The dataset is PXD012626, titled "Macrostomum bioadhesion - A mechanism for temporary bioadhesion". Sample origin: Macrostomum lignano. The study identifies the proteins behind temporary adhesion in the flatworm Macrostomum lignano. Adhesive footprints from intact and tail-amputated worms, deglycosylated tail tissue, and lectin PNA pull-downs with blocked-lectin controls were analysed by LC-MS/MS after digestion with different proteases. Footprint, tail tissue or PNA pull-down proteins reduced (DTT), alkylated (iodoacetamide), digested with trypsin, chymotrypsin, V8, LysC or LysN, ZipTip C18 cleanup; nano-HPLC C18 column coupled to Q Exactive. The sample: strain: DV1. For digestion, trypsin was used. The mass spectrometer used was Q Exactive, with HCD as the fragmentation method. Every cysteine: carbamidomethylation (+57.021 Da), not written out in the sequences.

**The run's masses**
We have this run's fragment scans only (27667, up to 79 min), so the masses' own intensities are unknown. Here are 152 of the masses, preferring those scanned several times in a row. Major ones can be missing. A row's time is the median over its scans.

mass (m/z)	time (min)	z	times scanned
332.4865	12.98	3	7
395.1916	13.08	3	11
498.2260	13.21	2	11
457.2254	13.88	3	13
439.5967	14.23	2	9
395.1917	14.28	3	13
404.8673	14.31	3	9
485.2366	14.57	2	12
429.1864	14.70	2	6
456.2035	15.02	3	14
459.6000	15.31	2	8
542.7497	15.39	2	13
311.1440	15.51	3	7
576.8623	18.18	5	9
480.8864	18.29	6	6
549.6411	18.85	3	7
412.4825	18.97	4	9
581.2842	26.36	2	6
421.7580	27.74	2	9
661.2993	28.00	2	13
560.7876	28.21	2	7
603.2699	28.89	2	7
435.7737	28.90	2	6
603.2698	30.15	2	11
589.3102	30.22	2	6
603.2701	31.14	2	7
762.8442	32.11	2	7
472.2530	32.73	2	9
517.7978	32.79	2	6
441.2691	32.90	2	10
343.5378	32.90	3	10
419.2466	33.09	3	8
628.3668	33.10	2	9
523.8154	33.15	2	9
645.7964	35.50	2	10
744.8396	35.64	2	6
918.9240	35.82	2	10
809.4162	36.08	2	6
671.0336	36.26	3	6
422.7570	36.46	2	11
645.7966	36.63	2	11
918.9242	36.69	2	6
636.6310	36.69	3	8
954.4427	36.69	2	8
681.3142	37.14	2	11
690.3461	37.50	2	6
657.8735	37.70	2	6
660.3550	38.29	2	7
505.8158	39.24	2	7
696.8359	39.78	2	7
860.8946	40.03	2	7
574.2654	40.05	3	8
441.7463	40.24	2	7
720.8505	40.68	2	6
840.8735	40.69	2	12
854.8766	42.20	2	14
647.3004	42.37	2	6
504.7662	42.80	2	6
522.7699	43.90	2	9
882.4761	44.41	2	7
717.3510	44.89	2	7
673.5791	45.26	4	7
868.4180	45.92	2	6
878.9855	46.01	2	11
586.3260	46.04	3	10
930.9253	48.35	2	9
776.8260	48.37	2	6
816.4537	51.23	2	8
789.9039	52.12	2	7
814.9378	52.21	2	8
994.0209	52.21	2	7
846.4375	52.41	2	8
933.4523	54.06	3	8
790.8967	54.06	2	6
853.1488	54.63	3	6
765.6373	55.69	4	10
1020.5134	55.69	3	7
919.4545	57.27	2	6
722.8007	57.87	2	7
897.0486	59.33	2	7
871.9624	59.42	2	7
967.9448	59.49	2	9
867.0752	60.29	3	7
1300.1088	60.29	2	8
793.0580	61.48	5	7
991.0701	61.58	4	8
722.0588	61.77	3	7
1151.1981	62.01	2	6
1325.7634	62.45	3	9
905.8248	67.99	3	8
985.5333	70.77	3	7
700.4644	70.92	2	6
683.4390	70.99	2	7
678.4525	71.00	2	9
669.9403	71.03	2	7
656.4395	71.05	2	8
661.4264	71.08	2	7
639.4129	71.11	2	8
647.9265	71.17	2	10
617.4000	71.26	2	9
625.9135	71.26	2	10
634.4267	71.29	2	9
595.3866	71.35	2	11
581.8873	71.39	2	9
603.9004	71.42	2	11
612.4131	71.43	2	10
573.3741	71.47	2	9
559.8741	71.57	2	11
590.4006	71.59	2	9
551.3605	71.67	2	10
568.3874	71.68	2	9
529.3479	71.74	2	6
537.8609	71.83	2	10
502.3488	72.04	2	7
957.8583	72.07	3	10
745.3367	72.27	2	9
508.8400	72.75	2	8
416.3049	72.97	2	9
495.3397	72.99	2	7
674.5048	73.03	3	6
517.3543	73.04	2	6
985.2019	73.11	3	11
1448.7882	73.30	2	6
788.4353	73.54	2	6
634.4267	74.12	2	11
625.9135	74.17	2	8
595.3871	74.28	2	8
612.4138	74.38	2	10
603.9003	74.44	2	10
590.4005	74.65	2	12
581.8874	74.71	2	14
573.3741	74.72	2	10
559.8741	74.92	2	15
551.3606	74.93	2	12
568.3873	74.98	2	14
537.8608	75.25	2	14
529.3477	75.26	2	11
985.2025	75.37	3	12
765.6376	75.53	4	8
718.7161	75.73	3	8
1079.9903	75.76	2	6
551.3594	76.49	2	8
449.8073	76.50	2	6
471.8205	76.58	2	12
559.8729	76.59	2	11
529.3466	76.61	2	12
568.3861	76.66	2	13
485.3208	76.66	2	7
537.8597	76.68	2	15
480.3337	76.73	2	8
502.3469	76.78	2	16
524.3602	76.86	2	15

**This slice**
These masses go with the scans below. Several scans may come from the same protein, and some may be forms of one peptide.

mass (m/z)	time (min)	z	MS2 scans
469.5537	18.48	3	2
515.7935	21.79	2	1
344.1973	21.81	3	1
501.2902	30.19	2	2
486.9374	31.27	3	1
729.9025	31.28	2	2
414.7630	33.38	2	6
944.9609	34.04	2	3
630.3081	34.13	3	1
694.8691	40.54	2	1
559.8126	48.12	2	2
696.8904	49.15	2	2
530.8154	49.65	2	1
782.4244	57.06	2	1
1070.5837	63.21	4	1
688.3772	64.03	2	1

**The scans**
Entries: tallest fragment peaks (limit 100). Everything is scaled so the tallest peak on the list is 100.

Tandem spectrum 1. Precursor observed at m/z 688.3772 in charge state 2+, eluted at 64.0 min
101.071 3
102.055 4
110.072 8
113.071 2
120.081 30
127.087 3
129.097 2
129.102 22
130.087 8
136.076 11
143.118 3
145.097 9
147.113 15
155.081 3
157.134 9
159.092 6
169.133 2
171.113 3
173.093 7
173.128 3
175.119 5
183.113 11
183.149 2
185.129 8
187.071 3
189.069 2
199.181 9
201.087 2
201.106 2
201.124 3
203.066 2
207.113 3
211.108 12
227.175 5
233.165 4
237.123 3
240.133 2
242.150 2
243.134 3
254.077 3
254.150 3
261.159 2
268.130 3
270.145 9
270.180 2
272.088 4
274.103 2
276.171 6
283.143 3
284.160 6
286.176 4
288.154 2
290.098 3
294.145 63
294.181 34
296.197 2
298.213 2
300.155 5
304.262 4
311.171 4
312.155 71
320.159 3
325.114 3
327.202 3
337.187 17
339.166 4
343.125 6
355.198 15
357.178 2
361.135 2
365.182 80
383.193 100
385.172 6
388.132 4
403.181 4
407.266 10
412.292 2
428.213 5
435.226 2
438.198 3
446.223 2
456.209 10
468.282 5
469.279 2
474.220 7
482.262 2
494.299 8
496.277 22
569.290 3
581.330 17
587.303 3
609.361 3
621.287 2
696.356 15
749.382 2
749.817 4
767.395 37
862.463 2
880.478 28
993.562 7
Possible peptides: {"[Gln->pyro-Glu]-QVTALLADSSLFK": "99%"}
Interpreted peaks: [(101.071, "imm. Q"), (120.081, "imm. F"), (129.102, "y1-H2O"), (130.087, "y1-NH3"), (145.097, "int. TA-CO"), (147.113, "y1"), (155.081, "int. TA-H2O"), (157.134, "int. AL-CO"), (173.093, "int. TA"), (173.128, "int. VT-CO"), (183.113, "a2"), (185.129, "int. AL"), (187.071, "int. AD"), (199.181, "int. LL-CO"), (201.124, "int. VT"), (203.066, "int. DS"), (211.108, "b2"), (227.175, "int. LL"), (233.165, "int. LF-CO"), (261.159, "int. LF"), (270.145, "int. SSL-H2O"), (272.088, "int. DSS-H2O"), (274.103, "int. ADS"), (276.171, "y2-H2O"), (284.160, "a3"), (286.176, "int. TAL"), (288.154, "int. SSL"), (290.098, "int. DSS"), (294.145, "b3-H2O"), (294.181, "y2"), (298.213, "int. ALL"), (300.155, "int. LAD"), (312.155, "b3"), (355.198, "a4"), (361.135, "int. ADSS"), (365.182, "b4-H2O"), (383.193, "b4"), (403.181, "int. DSSL"), (407.266, "y3"), (435.226, "int. SSLF"), (468.282, "a5"), (494.299, "y4"), (496.277, "b5"), (581.330, "y5"), (609.361, "b6"), (696.356, "y6"), (749.382, "y7-H2O"), (767.395, "y7"), (862.463, "y8-H2O"), (880.478, "y8"), (993.562, "y9")]

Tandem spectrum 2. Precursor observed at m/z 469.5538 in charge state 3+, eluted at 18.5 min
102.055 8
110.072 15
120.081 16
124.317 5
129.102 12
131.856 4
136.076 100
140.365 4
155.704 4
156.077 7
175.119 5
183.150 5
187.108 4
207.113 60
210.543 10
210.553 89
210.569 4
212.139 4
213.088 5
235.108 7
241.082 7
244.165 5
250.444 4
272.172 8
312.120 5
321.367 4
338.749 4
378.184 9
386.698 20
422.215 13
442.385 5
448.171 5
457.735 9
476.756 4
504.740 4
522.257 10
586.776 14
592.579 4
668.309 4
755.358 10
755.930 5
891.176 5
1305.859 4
Possible peptides: {"AYEEAAPSCRPR": "99%"}
Interpreted peaks: [(102.055, "imm. E"), (136.076, "imm. Y"), (175.119, "y1"), (207.113, "a2"), (235.108, "b2"), (272.172, "y2"), (378.184, "y6-NH3++"), (386.698, "y6++"), (422.215, "y7++"), (457.735, "y8++"), (522.257, "y9++"), (586.776, "y10++"), (668.309, "y11++"), (755.358, "y6-NH3")]

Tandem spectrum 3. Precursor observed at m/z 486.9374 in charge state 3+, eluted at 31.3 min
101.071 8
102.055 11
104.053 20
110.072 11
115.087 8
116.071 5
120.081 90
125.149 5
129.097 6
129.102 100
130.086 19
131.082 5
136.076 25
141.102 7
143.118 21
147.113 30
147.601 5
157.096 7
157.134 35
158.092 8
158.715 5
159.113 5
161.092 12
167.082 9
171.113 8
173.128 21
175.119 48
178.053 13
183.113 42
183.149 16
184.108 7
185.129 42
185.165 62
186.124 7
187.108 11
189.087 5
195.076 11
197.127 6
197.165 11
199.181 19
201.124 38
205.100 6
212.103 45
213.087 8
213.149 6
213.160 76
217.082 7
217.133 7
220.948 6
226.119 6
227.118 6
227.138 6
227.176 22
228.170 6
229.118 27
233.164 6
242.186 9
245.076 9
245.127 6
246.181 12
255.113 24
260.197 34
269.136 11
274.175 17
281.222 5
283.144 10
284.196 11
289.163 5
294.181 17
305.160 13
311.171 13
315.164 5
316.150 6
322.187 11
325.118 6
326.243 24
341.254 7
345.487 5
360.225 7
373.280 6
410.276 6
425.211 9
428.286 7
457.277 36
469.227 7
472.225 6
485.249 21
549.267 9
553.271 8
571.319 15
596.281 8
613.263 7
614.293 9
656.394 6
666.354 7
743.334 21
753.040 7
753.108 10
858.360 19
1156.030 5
Possible peptides: {"KVLSLDTMNPNVK": "90%"}
Interpreted peaks: [(104.053, "imm. M"), (129.102, "y1-H2O"), (130.086, "y1-NH3"), (147.113, "y1"), (228.170, "b2"), (246.181, "y2"), (341.254, "b3"), (360.225, "y3"), (410.276, "b4-H2O"), (428.286, "b4"), (457.277, "y4"), (571.319, "y5"), (656.394, "b6")]

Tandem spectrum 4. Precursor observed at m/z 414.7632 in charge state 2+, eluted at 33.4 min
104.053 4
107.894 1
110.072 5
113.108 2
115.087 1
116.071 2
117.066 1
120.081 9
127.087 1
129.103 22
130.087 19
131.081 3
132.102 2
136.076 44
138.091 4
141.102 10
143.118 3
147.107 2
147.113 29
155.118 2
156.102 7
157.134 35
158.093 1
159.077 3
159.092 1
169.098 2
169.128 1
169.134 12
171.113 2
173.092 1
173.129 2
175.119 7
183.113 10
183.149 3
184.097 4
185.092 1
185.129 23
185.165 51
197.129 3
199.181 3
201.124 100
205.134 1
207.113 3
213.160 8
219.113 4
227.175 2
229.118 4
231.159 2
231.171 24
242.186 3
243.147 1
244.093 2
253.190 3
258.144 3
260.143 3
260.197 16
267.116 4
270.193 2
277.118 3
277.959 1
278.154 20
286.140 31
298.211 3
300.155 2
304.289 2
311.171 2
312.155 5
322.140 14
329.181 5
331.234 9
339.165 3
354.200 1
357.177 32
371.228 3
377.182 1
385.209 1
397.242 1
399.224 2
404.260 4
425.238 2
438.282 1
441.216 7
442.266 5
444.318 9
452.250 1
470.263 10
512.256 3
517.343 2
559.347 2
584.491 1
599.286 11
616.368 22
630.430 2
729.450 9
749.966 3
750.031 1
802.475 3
Possible peptides: {"VLGDLAIK": "99%"}
Interpreted peaks: [(129.103, "y1-H2O"), (130.087, "y1-NH3"), (147.113, "y1"), (185.165, "a2"), (213.160, "b2"), (242.186, "a3"), (260.197, "y2"), (286.140, "int. LGD"), (298.211, "int. LAI"), (300.155, "int. DLA"), (331.234, "y3"), (357.177, "int. GDLA"), (385.209, "b4"), (399.224, "int. LGDL"), (444.318, "y4"), (559.347, "y5"), (616.368, "y6"), (729.450, "y7")]

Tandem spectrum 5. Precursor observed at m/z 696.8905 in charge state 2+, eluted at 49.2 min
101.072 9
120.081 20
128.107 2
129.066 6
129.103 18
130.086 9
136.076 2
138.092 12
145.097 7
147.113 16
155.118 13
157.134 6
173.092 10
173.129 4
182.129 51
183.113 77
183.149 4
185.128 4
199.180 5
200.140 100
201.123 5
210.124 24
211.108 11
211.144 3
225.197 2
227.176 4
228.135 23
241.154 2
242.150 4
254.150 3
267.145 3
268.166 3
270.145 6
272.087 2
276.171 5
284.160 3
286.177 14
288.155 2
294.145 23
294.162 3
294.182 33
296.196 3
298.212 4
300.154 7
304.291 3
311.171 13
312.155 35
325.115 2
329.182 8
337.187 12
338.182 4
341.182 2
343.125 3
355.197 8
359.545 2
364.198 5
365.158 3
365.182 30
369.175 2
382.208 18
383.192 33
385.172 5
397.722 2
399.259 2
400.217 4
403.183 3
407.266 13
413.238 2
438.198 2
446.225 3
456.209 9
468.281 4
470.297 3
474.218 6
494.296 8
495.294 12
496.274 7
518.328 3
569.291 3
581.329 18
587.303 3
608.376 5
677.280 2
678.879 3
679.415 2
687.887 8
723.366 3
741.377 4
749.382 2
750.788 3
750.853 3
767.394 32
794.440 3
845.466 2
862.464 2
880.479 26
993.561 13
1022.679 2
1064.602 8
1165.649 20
Compared with scan 1, this peptide measures about 17.03 Da heavier. The peaks in common include that scan's y1, y2, y3, y4, y5, y7, y8 and y9. Moved by the same mass: that scan's b2 to 228.135, b3 to 329.182, b4 to 400.217.
Possible peptides: {"QVTALLADSSLFK": "99%"}
Interpreted peaks: [(101.072, "a1"), (120.081, "imm. F"), (129.103, "y1-H2O"), (130.086, "y1-NH3"), (145.097, "int. TA-CO"), (147.113, "y1"), (157.134, "int. AL-CO"), (173.092, "int. TA"), (173.129, "int. VT-CO"), (183.113, "int. VT-H2O"), (185.128, "int. AL"), (199.180, "int. LL-CO"), (200.140, "a2"), (201.123, "int. VT"), (210.124, "b2-H2O"), (211.108, "b2-NH3"), (227.176, "int. LL"), (228.135, "b2"), (268.166, "int. TAL-H2O"), (270.145, "int. SSL-H2O"), (276.171, "y2-H2O"), (286.177, "int. TAL"), (288.155, "int. SSL"), (294.182, "y2"), (298.212, "int. ALL"), (300.154, "int. LAD"), (311.171, "b3-H2O"), (312.155, "b3-NH3"), (329.182, "b3"), (382.208, "b4-H2O"), (383.192, "b4-NH3"), (399.259, "int. TALL"), (400.217, "b4"), (403.183, "int. DSSL"), (407.266, "y3"), (413.238, "int. LLAD"), (494.296, "y4"), (495.294, "b5-H2O"), (496.274, "b5-NH3"), (581.329, "y5"), (608.376, "b6-H2O"), (679.415, "b7-H2O"), (687.887, "p-H2O++"), (749.382, "y7-H2O"), (767.394, "y7"), (794.440, "b8-H2O"), (862.464, "y8-H2O"), (880.479, "y8"), (993.561, "y9"), (1064.602, "y10"), (1165.649, "y11")]

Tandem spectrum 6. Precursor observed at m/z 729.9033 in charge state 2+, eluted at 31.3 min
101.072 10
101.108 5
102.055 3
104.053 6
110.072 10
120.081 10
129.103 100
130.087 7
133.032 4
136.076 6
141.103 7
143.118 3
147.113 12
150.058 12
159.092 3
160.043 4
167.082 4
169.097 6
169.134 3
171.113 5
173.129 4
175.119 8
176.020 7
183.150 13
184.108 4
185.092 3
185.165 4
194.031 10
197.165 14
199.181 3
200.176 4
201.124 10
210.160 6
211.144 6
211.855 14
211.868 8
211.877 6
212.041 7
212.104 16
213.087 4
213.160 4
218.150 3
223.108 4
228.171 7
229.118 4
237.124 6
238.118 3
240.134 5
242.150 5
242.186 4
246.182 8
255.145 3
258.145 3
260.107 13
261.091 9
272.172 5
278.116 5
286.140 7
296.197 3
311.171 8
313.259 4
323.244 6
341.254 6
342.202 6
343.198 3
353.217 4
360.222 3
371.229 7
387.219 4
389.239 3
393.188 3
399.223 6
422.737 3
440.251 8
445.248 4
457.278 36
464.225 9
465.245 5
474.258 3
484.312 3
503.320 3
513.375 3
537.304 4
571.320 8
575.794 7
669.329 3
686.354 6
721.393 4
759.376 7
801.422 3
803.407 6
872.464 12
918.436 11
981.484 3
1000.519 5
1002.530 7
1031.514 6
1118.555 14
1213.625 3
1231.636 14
The same neutral mass as scan 3, at another charge and at about the same time. Shared peaks include scan 3's b2, b3, y1, y2, y3, y4 and y5.
Possible peptides: {"KVLSLDTMNPNVK": "99%"}
Interpreted peaks: [(101.108, "a1"), (104.053, "imm. M"), (129.103, "y1-H2O"), (130.087, "y1-NH3"), (147.113, "y1"), (200.176, "a2"), (210.160, "b2-H2O"), (211.144, "b2-NH3"), (228.171, "b2"), (246.182, "y2"), (311.171, "int. PNV"), (313.259, "a3"), (323.244, "b3-H2O"), (341.254, "b3"), (343.198, "y3-NH3"), (360.222, "y3"), (440.251, "y4-NH3"), (457.278, "y4"), (571.320, "y5"), (721.393, "p-NH3++"), (803.407, "y7"), (918.436, "y8"), (1002.530, "b9"), (1031.514, "y9"), (1118.555, "y10"), (1213.625, "b11"), (1231.636, "y11")]

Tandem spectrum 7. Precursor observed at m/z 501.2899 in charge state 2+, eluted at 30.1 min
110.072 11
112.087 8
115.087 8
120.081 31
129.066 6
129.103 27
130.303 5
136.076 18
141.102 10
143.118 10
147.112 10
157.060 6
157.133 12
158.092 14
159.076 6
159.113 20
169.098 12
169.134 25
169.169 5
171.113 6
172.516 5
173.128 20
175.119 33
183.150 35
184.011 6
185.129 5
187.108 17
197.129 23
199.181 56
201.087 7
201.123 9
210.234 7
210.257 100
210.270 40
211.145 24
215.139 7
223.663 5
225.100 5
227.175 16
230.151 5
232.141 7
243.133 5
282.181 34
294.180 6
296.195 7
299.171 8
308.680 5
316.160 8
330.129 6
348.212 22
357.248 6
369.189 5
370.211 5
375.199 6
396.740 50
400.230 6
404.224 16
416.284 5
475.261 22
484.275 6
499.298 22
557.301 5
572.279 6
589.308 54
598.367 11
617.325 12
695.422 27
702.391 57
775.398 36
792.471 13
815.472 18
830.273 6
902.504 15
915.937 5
Possible peptides: {"VSIINAATGR": "99%"}
Interpreted peaks: [(112.087, "imm. R-NH3"), (158.092, "y1-NH3"), (159.113, "a2"), (169.098, "b2-H2O"), (175.119, "y1"), (187.108, "b2"), (232.141, "y2"), (282.181, "b3-H2O"), (299.171, "int. INA"), (316.160, "y3-NH3"), (370.211, "int. INAA"), (404.224, "y4"), (475.261, "y5"), (572.279, "y6-NH3"), (589.308, "y6"), (598.367, "b6"), (702.391, "y7"), (815.472, "y8"), (902.504, "y9")]

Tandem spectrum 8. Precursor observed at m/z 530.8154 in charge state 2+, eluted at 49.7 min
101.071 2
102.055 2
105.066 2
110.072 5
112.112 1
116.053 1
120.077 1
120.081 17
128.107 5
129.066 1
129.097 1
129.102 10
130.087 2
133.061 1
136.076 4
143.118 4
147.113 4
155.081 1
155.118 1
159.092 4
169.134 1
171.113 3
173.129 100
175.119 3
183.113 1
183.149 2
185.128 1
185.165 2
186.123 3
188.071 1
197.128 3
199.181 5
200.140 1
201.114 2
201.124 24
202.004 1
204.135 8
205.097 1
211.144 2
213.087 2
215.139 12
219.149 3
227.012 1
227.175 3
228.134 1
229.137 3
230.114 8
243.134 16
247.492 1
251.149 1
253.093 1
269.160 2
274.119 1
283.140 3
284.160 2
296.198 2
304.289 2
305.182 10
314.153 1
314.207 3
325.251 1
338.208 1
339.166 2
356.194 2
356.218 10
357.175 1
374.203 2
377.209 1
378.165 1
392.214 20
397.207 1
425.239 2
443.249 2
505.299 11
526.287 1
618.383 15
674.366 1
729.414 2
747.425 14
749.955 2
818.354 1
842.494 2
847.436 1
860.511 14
Possible peptides: {"SILELLSTGK": "99%"}
Interpreted peaks: [(102.055, "imm. E"), (129.102, "y1-H2O"), (130.087, "y1-NH3"), (147.113, "y1"), (173.129, "a2"), (183.113, "b2-H2O"), (186.123, "y2-H2O"), (199.181, "int. IL-CO"), (201.124, "b2"), (204.135, "y2"), (215.139, "int. LE-CO"), (227.175, "int. IL"), (243.134, "int. LE"), (296.198, "b3-H2O"), (305.182, "y3"), (314.207, "b3"), (338.208, "int. ILE-H2O"), (356.218, "int. ILE"), (374.203, "y4-H2O"), (392.214, "y4"), (425.239, "b4-H2O"), (443.249, "b4"), (505.299, "y5"), (618.383, "y6"), (729.414, "y7-H2O"), (747.425, "y7"), (842.494, "y8-H2O"), (860.511, "y8")]

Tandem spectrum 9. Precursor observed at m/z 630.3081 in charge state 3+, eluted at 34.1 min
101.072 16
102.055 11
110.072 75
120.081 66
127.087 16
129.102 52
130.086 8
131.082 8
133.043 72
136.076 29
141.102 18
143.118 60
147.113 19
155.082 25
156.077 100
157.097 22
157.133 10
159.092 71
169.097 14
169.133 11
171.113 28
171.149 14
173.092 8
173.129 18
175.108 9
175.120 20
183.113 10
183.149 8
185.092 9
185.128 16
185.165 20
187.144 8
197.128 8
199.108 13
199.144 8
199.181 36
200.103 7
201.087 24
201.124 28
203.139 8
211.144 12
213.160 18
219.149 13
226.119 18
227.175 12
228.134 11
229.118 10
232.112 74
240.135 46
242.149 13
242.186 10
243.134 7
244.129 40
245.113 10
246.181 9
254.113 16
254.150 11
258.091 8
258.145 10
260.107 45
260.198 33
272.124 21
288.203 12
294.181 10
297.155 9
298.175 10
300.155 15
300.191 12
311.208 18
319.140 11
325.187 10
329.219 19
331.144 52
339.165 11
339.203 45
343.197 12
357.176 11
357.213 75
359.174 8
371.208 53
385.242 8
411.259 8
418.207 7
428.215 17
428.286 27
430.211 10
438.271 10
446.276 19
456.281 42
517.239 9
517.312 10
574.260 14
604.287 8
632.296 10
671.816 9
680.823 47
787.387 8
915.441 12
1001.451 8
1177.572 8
Possible peptides: {"GICVVPGSGFGQRPGTYH": "99%"}
Interpreted peaks: [(101.072, "imm. Q"), (110.072, "imm. H"), (120.081, "imm. F"), (133.043, "imm. C(cam)"), (136.076, "imm. Y"), (143.118, "a2"), (156.077, "y1"), (171.113, "b2"), (254.150, "int. VPG"), (319.140, "y2"), (331.144, "b3"), (359.174, "int. CVV"), (430.211, "b4"), (574.260, "y5"), (632.296, "y12++"), (671.816, "y13-H2O++"), (680.823, "y13++"), (915.441, "y8")]

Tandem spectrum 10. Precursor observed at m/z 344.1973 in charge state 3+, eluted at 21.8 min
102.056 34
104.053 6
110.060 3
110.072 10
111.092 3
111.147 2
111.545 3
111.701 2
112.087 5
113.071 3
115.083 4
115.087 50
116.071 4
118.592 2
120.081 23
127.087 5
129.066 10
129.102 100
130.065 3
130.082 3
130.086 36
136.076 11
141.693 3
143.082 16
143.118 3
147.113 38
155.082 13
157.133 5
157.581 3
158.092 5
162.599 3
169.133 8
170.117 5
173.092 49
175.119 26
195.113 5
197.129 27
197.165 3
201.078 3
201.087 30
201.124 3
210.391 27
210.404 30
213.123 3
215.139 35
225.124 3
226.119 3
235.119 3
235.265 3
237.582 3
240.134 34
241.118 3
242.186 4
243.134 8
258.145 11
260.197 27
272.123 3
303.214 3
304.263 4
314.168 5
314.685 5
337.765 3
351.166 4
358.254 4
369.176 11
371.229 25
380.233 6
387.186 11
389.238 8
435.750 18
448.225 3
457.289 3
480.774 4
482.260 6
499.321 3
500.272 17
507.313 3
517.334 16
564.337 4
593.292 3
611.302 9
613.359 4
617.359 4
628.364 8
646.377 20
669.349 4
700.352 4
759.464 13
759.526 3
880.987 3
Possible peptides: {"AAEIEKELK": "99%"}
Interpreted peaks: [(102.056, "imm. E"), (115.087, "a2"), (129.102, "y1-H2O"), (130.086, "y1-NH3"), (143.082, "b2"), (147.113, "y1"), (242.186, "y2-H2O"), (260.197, "y2"), (272.123, "b3"), (314.685, "y5-H2O++"), (369.176, "int. EKE-H2O"), (371.229, "y3-H2O"), (380.233, "y6++"), (387.186, "int. EKE"), (389.238, "y3"), (435.750, "y7-H2O++"), (499.321, "y4-H2O"), (500.272, "int. EIEK"), (517.334, "y4"), (628.364, "y5-H2O"), (646.377, "y5"), (759.464, "y6")]

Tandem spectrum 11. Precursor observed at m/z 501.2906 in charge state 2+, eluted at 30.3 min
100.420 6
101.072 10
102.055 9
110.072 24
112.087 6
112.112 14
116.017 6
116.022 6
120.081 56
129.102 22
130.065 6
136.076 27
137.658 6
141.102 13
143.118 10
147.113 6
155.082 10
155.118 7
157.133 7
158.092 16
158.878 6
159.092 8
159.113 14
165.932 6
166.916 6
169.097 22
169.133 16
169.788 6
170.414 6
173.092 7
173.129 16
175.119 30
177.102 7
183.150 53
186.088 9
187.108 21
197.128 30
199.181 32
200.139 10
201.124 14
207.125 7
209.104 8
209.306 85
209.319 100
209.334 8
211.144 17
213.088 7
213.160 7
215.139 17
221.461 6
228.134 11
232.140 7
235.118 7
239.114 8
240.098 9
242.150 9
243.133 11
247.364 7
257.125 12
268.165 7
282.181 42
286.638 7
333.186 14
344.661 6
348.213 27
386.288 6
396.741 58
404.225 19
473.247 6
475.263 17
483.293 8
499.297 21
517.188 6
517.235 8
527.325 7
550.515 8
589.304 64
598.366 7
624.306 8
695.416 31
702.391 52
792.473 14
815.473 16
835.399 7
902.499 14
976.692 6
Same precursor as scan 7 and at about the same time. The peaks in common include that scan's y1, y2, y4, y5, y6, y7, y8 and y9.
Possible peptides: {"VSIINAATGR": "99%"}
Interpreted peaks: [(112.087, "imm. R-NH3"), (158.092, "y1-NH3"), (159.113, "a2"), (169.097, "b2-H2O"), (175.119, "y1"), (187.108, "b2"), (232.140, "y2"), (257.125, "int. NAA"), (282.181, "b3-H2O"), (333.186, "y3"), (404.225, "y4"), (475.263, "y5"), (527.325, "b5"), (589.304, "y6"), (702.391, "y7"), (815.473, "y8"), (902.499, "y9")]

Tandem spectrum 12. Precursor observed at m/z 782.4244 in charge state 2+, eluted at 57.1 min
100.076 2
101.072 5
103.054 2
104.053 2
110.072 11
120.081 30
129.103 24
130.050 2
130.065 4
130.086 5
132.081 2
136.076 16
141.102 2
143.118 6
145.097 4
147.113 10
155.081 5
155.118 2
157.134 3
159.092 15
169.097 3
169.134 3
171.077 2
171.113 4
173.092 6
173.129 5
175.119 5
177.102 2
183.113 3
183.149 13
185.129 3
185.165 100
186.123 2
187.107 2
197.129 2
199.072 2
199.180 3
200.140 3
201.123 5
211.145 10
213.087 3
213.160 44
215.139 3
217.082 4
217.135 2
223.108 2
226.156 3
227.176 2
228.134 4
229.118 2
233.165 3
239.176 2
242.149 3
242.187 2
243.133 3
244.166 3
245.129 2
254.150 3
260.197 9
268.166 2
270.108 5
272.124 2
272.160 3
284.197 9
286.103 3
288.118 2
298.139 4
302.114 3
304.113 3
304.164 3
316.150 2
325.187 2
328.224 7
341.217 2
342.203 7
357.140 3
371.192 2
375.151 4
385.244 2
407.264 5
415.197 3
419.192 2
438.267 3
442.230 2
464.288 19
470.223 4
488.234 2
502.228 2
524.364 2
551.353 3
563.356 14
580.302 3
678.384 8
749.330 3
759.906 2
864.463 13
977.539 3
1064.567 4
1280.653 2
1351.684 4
Possible peptides: {"IVATDSLWDVGFLK": "99%"}
Interpreted peaks: [(120.081, "imm. F"), (129.103, "y1-H2O"), (130.086, "y1-NH3"), (143.118, "int. VA-CO"), (145.097, "int. AT-CO"), (147.113, "y1"), (155.081, "int. AT-H2O"), (159.092, "imm. W"), (171.113, "int. VA"), (173.092, "int. AT"), (173.129, "int. SL-CO"), (183.113, "int. SL-H2O"), (185.165, "a2"), (199.072, "int. TD-H2O"), (201.123, "int. SL"), (213.160, "b2"), (217.082, "int. TD"), (242.187, "y2-H2O"), (254.150, "int. VAT-H2O"), (260.197, "y2"), (270.108, "int. ATD-H2O"), (272.124, "int. DVG"), (272.160, "int. VAT"), (284.197, "b3"), (286.103, "int. TDS-H2O"), (288.118, "int. ATD"), (298.139, "int. DSL-H2O"), (302.114, "int. WD"), (304.113, "int. TDS"), (304.164, "int. VGF"), (316.150, "int. DSL"), (375.151, "int. ATDS"), (385.244, "b4"), (407.264, "y3"), (415.197, "int. LWD"), (419.192, "int. DVGF"), (464.288, "y4"), (502.228, "int. DSLW"), (563.356, "y5"), (678.384, "y6"), (864.463, "y7"), (977.539, "y8"), (1280.653, "y11"), (1351.684, "y12")]

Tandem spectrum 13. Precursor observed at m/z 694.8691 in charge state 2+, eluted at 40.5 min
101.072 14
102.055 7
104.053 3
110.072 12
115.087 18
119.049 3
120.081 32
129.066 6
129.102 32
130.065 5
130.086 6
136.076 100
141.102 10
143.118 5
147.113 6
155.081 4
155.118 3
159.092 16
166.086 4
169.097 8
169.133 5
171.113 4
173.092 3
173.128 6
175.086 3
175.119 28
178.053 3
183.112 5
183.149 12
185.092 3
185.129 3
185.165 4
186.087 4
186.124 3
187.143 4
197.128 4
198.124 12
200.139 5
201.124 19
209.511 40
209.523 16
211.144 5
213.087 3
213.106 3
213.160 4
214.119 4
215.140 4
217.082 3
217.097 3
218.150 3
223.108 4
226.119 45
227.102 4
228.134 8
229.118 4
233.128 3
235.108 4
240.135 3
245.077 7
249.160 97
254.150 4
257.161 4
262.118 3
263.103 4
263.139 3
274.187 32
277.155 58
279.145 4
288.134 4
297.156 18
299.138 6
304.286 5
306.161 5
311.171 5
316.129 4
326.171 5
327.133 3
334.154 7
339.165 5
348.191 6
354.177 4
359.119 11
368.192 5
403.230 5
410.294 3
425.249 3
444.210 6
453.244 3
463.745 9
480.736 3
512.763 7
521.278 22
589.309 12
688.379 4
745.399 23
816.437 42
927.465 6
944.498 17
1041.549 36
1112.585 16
Possible peptides: {"YLAPQAGVWEVR": "99%"}
Interpreted peaks: [(101.072, "imm. Q"), (102.055, "imm. E"), (129.066, "int. AG"), (136.076, "imm. Y"), (141.102, "int. AP-CO"), (159.092, "imm. W"), (169.097, "int. AP"), (175.119, "y1"), (185.129, "int. LA"), (198.124, "int. PQ-CO"), (201.124, "int. EV-CO"), (226.119, "int. PQ"), (228.134, "int. AGV"), (229.118, "int. EV"), (249.160, "a2"), (257.161, "y2-NH3"), (274.187, "y2"), (277.155, "b2"), (288.134, "int. WE-CO"), (297.156, "int. APQ"), (316.129, "int. WE"), (348.191, "b3"), (354.177, "int. PQAG"), (368.192, "int. APQA"), (403.230, "y3"), (453.244, "int. PQAGV"), (463.745, "y8-H2O++"), (512.763, "y9-NH3++"), (521.278, "y9++"), (589.309, "y4"), (688.379, "y5"), (745.399, "y6"), (816.437, "y7"), (927.465, "y8-NH3"), (944.498, "y8"), (1041.549, "y9"), (1112.585, "y10")]

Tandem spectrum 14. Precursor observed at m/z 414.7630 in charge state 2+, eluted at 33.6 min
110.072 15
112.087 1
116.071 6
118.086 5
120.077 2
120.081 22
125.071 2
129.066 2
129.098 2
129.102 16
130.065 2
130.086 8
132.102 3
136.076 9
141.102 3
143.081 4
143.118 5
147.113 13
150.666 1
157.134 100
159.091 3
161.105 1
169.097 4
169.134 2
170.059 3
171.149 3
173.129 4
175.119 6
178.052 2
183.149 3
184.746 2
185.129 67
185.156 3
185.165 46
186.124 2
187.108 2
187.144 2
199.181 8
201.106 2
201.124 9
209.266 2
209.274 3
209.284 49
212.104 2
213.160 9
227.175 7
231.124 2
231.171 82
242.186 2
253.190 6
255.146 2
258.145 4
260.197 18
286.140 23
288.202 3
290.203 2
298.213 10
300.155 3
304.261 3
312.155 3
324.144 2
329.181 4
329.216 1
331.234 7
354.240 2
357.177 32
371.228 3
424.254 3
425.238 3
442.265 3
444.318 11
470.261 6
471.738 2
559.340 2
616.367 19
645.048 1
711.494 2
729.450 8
The same precursor as scan 4 and at about the same time. Shared peaks include scan 4's b2, y1, y2, y3, y4, y5, y6 and y7.
Possible peptides: {"VLGDLAIK": "99%"}
Interpreted peaks: [(129.102, "y1-H2O"), (130.086, "y1-NH3"), (147.113, "y1"), (185.165, "a2"), (213.160, "b2"), (242.186, "a3"), (260.197, "y2"), (331.234, "y3"), (444.318, "y4"), (559.340, "y5"), (616.367, "y6"), (729.450, "y7")]

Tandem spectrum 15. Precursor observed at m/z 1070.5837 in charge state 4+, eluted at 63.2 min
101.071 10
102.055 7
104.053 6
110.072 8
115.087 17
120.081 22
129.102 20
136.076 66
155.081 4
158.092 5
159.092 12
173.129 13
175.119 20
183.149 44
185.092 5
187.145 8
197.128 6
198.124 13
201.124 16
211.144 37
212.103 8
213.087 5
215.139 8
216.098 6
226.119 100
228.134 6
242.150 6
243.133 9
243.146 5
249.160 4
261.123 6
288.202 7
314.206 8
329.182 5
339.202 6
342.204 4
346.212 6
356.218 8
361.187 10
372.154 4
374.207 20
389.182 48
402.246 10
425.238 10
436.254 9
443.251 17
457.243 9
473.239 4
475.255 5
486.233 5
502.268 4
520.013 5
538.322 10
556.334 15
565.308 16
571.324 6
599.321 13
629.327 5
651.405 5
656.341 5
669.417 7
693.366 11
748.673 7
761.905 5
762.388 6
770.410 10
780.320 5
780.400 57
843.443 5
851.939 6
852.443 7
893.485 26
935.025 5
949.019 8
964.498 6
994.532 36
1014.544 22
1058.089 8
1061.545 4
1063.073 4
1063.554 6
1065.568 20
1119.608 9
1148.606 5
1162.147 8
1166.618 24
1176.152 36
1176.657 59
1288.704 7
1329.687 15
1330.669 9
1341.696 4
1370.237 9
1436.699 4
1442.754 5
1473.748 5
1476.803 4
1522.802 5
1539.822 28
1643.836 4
Possible peptides: {"SILELLSTGKEGRDQVGIMIPIPQYPLYTATISQYNLR selected as M+1": "90%"}
Interpreted peaks: [(101.071, "imm. Q"), (102.055, "imm. E"), (104.053, "imm. M"), (136.076, "imm. Y"), (158.092, "y1-NH3"), (173.129, "a2"), (175.119, "y1"), (183.149, "int. IP-CO"), (187.145, "int. TI-CO"), (197.128, "int. TI-H2O"), (198.124, "int. PQ-CO"), (201.124, "b2"), (211.144, "int. IP"), (215.139, "int. TI"), (216.098, "int. SQ"), (226.119, "int. PQ"), (228.134, "int. QV"), (243.133, "int. LE"), (261.123, "int. YP"), (288.202, "y2"), (314.206, "b3"), (329.182, "int. ISQ"), (339.202, "int. IPQ"), (356.218, "int. ILE"), (374.207, "int. YPL"), (389.182, "int. PQY"), (402.246, "y3"), (425.238, "b4-H2O"), (436.254, "int. PIPQ"), (443.251, "b4"), (475.255, "int. PLYT"), (486.233, "int. PQYP"), (502.268, "int. IPQY"), (538.322, "b5-H2O"), (556.334, "b5"), (565.308, "y4"), (599.321, "int. PIPQY"), (651.405, "b6-H2O"), (656.341, "y11-H2O++"), (669.417, "b6"), (693.366, "y5"), (761.905, "y13-NH3++"), (762.388, "y6-H2O"), (770.410, "y13++"), (780.400, "y6"), (851.939, "y14++"), (852.443, "y14++ M+1"), (893.485, "y7"), (949.019, "b18++"), (964.498, "y16++"), (994.532, "y8"), (1014.544, "b19++"), (1065.568, "y9"), (1119.608, "b21++"), (1148.606, "y10-H2O"), (1166.618, "y10"), (1176.152, "b22++"), (1176.657, "b22++ M+1"), (1288.704, "b24++"), (1329.687, "y11"), (1370.237, "b25++"), (1442.754, "y12"), (1522.802, "y13-NH3"), (1539.822, "y13")]

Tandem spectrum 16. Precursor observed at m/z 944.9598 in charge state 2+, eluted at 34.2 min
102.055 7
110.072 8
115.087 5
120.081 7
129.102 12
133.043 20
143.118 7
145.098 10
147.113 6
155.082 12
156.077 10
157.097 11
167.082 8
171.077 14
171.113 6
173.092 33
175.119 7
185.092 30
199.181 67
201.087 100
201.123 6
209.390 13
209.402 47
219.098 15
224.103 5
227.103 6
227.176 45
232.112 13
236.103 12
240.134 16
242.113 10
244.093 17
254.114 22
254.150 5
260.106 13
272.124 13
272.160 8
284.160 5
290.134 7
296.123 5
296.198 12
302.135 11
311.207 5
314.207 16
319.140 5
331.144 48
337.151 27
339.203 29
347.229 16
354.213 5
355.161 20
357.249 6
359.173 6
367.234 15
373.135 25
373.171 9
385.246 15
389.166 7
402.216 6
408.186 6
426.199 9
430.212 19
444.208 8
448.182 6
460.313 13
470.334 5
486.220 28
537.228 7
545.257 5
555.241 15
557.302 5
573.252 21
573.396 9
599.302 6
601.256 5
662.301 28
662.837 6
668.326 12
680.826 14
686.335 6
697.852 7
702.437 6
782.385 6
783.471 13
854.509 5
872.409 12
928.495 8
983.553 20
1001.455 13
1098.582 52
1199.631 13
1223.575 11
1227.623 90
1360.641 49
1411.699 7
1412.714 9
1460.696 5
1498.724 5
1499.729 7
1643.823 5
Same neutral mass as scan 9, in a different charge state and at about the same time. Recurring here: scan 9's b2, b3, b4, y1, y2 and y13++.
Possible peptides: {"GICVVPGSGFGQRPGTYH": "90%"}
Interpreted peaks: [(110.072, "imm. H"), (120.081, "imm. F"), (133.043, "imm. C(cam)"), (143.118, "a2"), (156.077, "y1"), (171.113, "b2"), (319.140, "y2"), (331.144, "b3"), (402.216, "a4"), (430.212, "b4"), (680.826, "y13++"), (697.852, "b14-H2O++"), (1360.641, "y13"), (1412.714, "b14")]

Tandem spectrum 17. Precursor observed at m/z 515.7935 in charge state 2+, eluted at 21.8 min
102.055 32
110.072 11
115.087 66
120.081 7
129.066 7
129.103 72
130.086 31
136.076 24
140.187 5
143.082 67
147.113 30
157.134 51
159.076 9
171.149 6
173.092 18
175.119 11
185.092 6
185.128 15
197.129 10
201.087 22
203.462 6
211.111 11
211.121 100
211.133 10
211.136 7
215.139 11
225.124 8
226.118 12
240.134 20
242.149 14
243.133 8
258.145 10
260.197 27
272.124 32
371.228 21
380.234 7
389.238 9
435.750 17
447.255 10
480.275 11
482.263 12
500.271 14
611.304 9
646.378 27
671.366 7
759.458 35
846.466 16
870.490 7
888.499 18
The same neutral mass as scan 10, at another charge and at about the same time. The peaks in common include scan 10's b2, b3, y1, y2, y3, y5, y6 and y6++.
Possible peptides: {"AAEIEKELK": "99%"}
Interpreted peaks: [(102.055, "imm. E"), (115.087, "a2"), (129.103, "y1-H2O"), (130.086, "y1-NH3"), (143.082, "b2"), (147.113, "y1"), (173.092, "int. AE-CO"), (201.087, "int. AE"), (215.139, "int. EI-CO"), (225.124, "int. EI-H2O"), (240.134, "int. EK-H2O"), (243.133, "int. EI"), (258.145, "int. EK"), (260.197, "y2"), (272.124, "b3"), (371.228, "y3-H2O"), (380.234, "y6++"), (389.238, "y3"), (435.750, "y7-H2O++"), (480.275, "y8++"), (500.271, "int. EIEK"), (646.378, "y5"), (759.458, "y6"), (870.490, "y7-H2O"), (888.499, "y7")]

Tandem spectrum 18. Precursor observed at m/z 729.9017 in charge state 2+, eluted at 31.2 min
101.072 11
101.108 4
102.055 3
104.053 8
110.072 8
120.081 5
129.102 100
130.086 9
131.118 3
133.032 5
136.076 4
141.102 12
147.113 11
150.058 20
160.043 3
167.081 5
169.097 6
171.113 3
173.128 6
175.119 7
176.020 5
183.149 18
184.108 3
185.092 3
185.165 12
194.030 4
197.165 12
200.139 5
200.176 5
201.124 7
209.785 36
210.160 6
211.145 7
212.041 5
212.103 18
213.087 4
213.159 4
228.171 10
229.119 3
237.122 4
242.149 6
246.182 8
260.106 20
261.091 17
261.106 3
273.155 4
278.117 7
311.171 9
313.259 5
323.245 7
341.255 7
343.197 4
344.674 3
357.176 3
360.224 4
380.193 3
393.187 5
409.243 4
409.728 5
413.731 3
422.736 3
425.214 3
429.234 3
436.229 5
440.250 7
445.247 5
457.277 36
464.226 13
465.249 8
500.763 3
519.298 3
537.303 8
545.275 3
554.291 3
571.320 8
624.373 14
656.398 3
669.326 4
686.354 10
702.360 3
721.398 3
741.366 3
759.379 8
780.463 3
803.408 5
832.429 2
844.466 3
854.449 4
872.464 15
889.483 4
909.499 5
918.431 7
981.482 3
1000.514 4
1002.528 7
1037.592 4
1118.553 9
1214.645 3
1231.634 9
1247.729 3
The same neutral mass as scan 3, in a different charge state and at about the same time. Shared peaks include scan 3's b2, b3, b6, y1, y2, y3, y4 and y5.
Possible peptides: {"KVLSLDTMNPNVK": "99%"}
Interpreted peaks: [(101.108, "a1"), (104.053, "imm. M"), (129.102, "y1-H2O"), (130.086, "y1-NH3"), (147.113, "y1"), (200.176, "a2"), (210.160, "b2-H2O"), (211.145, "b2-NH3"), (228.171, "b2"), (246.182, "y2"), (311.171, "int. PNV"), (313.259, "a3"), (323.245, "b3-H2O"), (341.255, "b3"), (343.197, "y3-NH3"), (360.224, "y3"), (425.214, "int. NPNV"), (429.234, "int. LSLD"), (436.229, "b8-NH3++"), (440.250, "y4-NH3"), (457.277, "y4"), (554.291, "y5-NH3"), (571.320, "y5"), (656.398, "b6"), (702.360, "y6"), (803.408, "y7"), (918.431, "y8"), (1002.528, "b9"), (1118.553, "y10"), (1231.634, "y11")]

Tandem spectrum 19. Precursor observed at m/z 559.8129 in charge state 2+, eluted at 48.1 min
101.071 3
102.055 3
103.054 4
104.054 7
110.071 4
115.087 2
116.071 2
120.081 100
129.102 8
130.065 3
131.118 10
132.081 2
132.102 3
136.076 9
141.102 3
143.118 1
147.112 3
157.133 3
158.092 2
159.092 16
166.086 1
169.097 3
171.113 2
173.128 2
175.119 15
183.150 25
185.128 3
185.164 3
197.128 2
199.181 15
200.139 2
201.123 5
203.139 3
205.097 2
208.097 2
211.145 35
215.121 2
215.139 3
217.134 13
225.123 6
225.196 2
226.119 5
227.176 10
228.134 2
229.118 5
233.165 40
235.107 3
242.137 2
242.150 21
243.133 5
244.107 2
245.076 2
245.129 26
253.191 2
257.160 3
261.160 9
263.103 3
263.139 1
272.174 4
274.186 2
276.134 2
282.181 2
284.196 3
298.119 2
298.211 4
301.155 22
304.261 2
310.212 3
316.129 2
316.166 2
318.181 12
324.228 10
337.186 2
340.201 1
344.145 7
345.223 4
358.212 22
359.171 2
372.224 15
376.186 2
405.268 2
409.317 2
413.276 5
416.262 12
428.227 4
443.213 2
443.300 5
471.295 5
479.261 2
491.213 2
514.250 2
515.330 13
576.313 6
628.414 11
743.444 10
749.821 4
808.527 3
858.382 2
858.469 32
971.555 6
Possible peptides: {"FLDDLVAAVR": "99%"}
Interpreted peaks: [(120.081, "imm. F"), (158.092, "y1-NH3"), (175.119, "y1"), (233.165, "a2"), (242.150, "int. VAA"), (257.160, "y2-NH3"), (261.160, "b2"), (274.186, "y2"), (284.196, "int. LVA"), (344.145, "int. LDD"), (345.223, "y3"), (372.224, "y7++"), (376.186, "b3"), (416.262, "y4"), (443.213, "int. DDLV"), (491.213, "b4"), (515.330, "y5"), (628.414, "y6"), (743.444, "y7"), (858.469, "y8"), (971.555, "y9")]

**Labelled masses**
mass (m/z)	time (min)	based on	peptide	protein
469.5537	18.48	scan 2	AYEEAAPSCRPR	alanine transaminase (A0A1I8GBC8)
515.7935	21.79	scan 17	AAEIEKELK	alanine transaminase (A0A1I8GBC8)
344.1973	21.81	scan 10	AAEIEKELK	alanine transaminase (A0A1I8GBC8)
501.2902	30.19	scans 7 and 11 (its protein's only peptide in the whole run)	VSIINAATGR	Ig-like domain-containing protein (A0A267GRW6) (rests on one peptide)
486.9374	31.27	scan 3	KVLSLDTMNPNVK	alanine transaminase (A0A1I8GBC8)
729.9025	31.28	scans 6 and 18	KVLSLDTMNPNVK	alanine transaminase (A0A1I8GBC8)
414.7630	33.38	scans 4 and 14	VLGDLAIK	alanine transaminase (A0A1I8GBC8)
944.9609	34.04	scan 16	GICVVPGSGFGQRPGTYH	alanine transaminase (A0A1I8GBC8)
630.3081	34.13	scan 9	GICVVPGSGFGQRPGTYH	alanine transaminase (A0A1I8GBC8)
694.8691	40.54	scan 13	YLAPQAGVWEVR	galactosylceramidase (A0A267GKZ2)
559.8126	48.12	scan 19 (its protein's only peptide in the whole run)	FLDDLVAAVR	Cupin_8 domain-containing protein (A0A1I8HGB8) (rests on one peptide)
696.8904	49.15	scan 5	QVTALLADSSLFK	alanine transaminase (A0A1I8GBC8)
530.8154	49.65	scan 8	SILELLSTGK	alanine transaminase (A0A1I8GBC8)
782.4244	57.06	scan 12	IVATDSLWDVGFLK	galactosylceramidase (A0A267GKZ2)
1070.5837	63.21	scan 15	SILELLSTGKEGRDQVGIMIPIPQYPLYTATISQYNLR selected as M+1	alanine transaminase (A0A1I8GBC8)
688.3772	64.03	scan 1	[Gln->pyro-Glu]-QVTALLADSSLFK	alanine transaminase (A0A1I8GBC8)

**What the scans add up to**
- Scans 1, 2, 3, 4, 5, 6, 8, 9, 10, 14, 15, 16, 17 and 18: 8 peptides of alanine transaminase (A0A1I8GBC8). These scans cover residues 10-22, 36-44, 75-87, 157-194, 216-227, 374-381 and 440-457 of its 524 residues.
- Scans 12 and 13: 2 peptides of galactosylceramidase (BOX15_Mlig006587g1, A0A267GKZ2). These scans cover residues 220-233 and 513-524 of its 703 residues.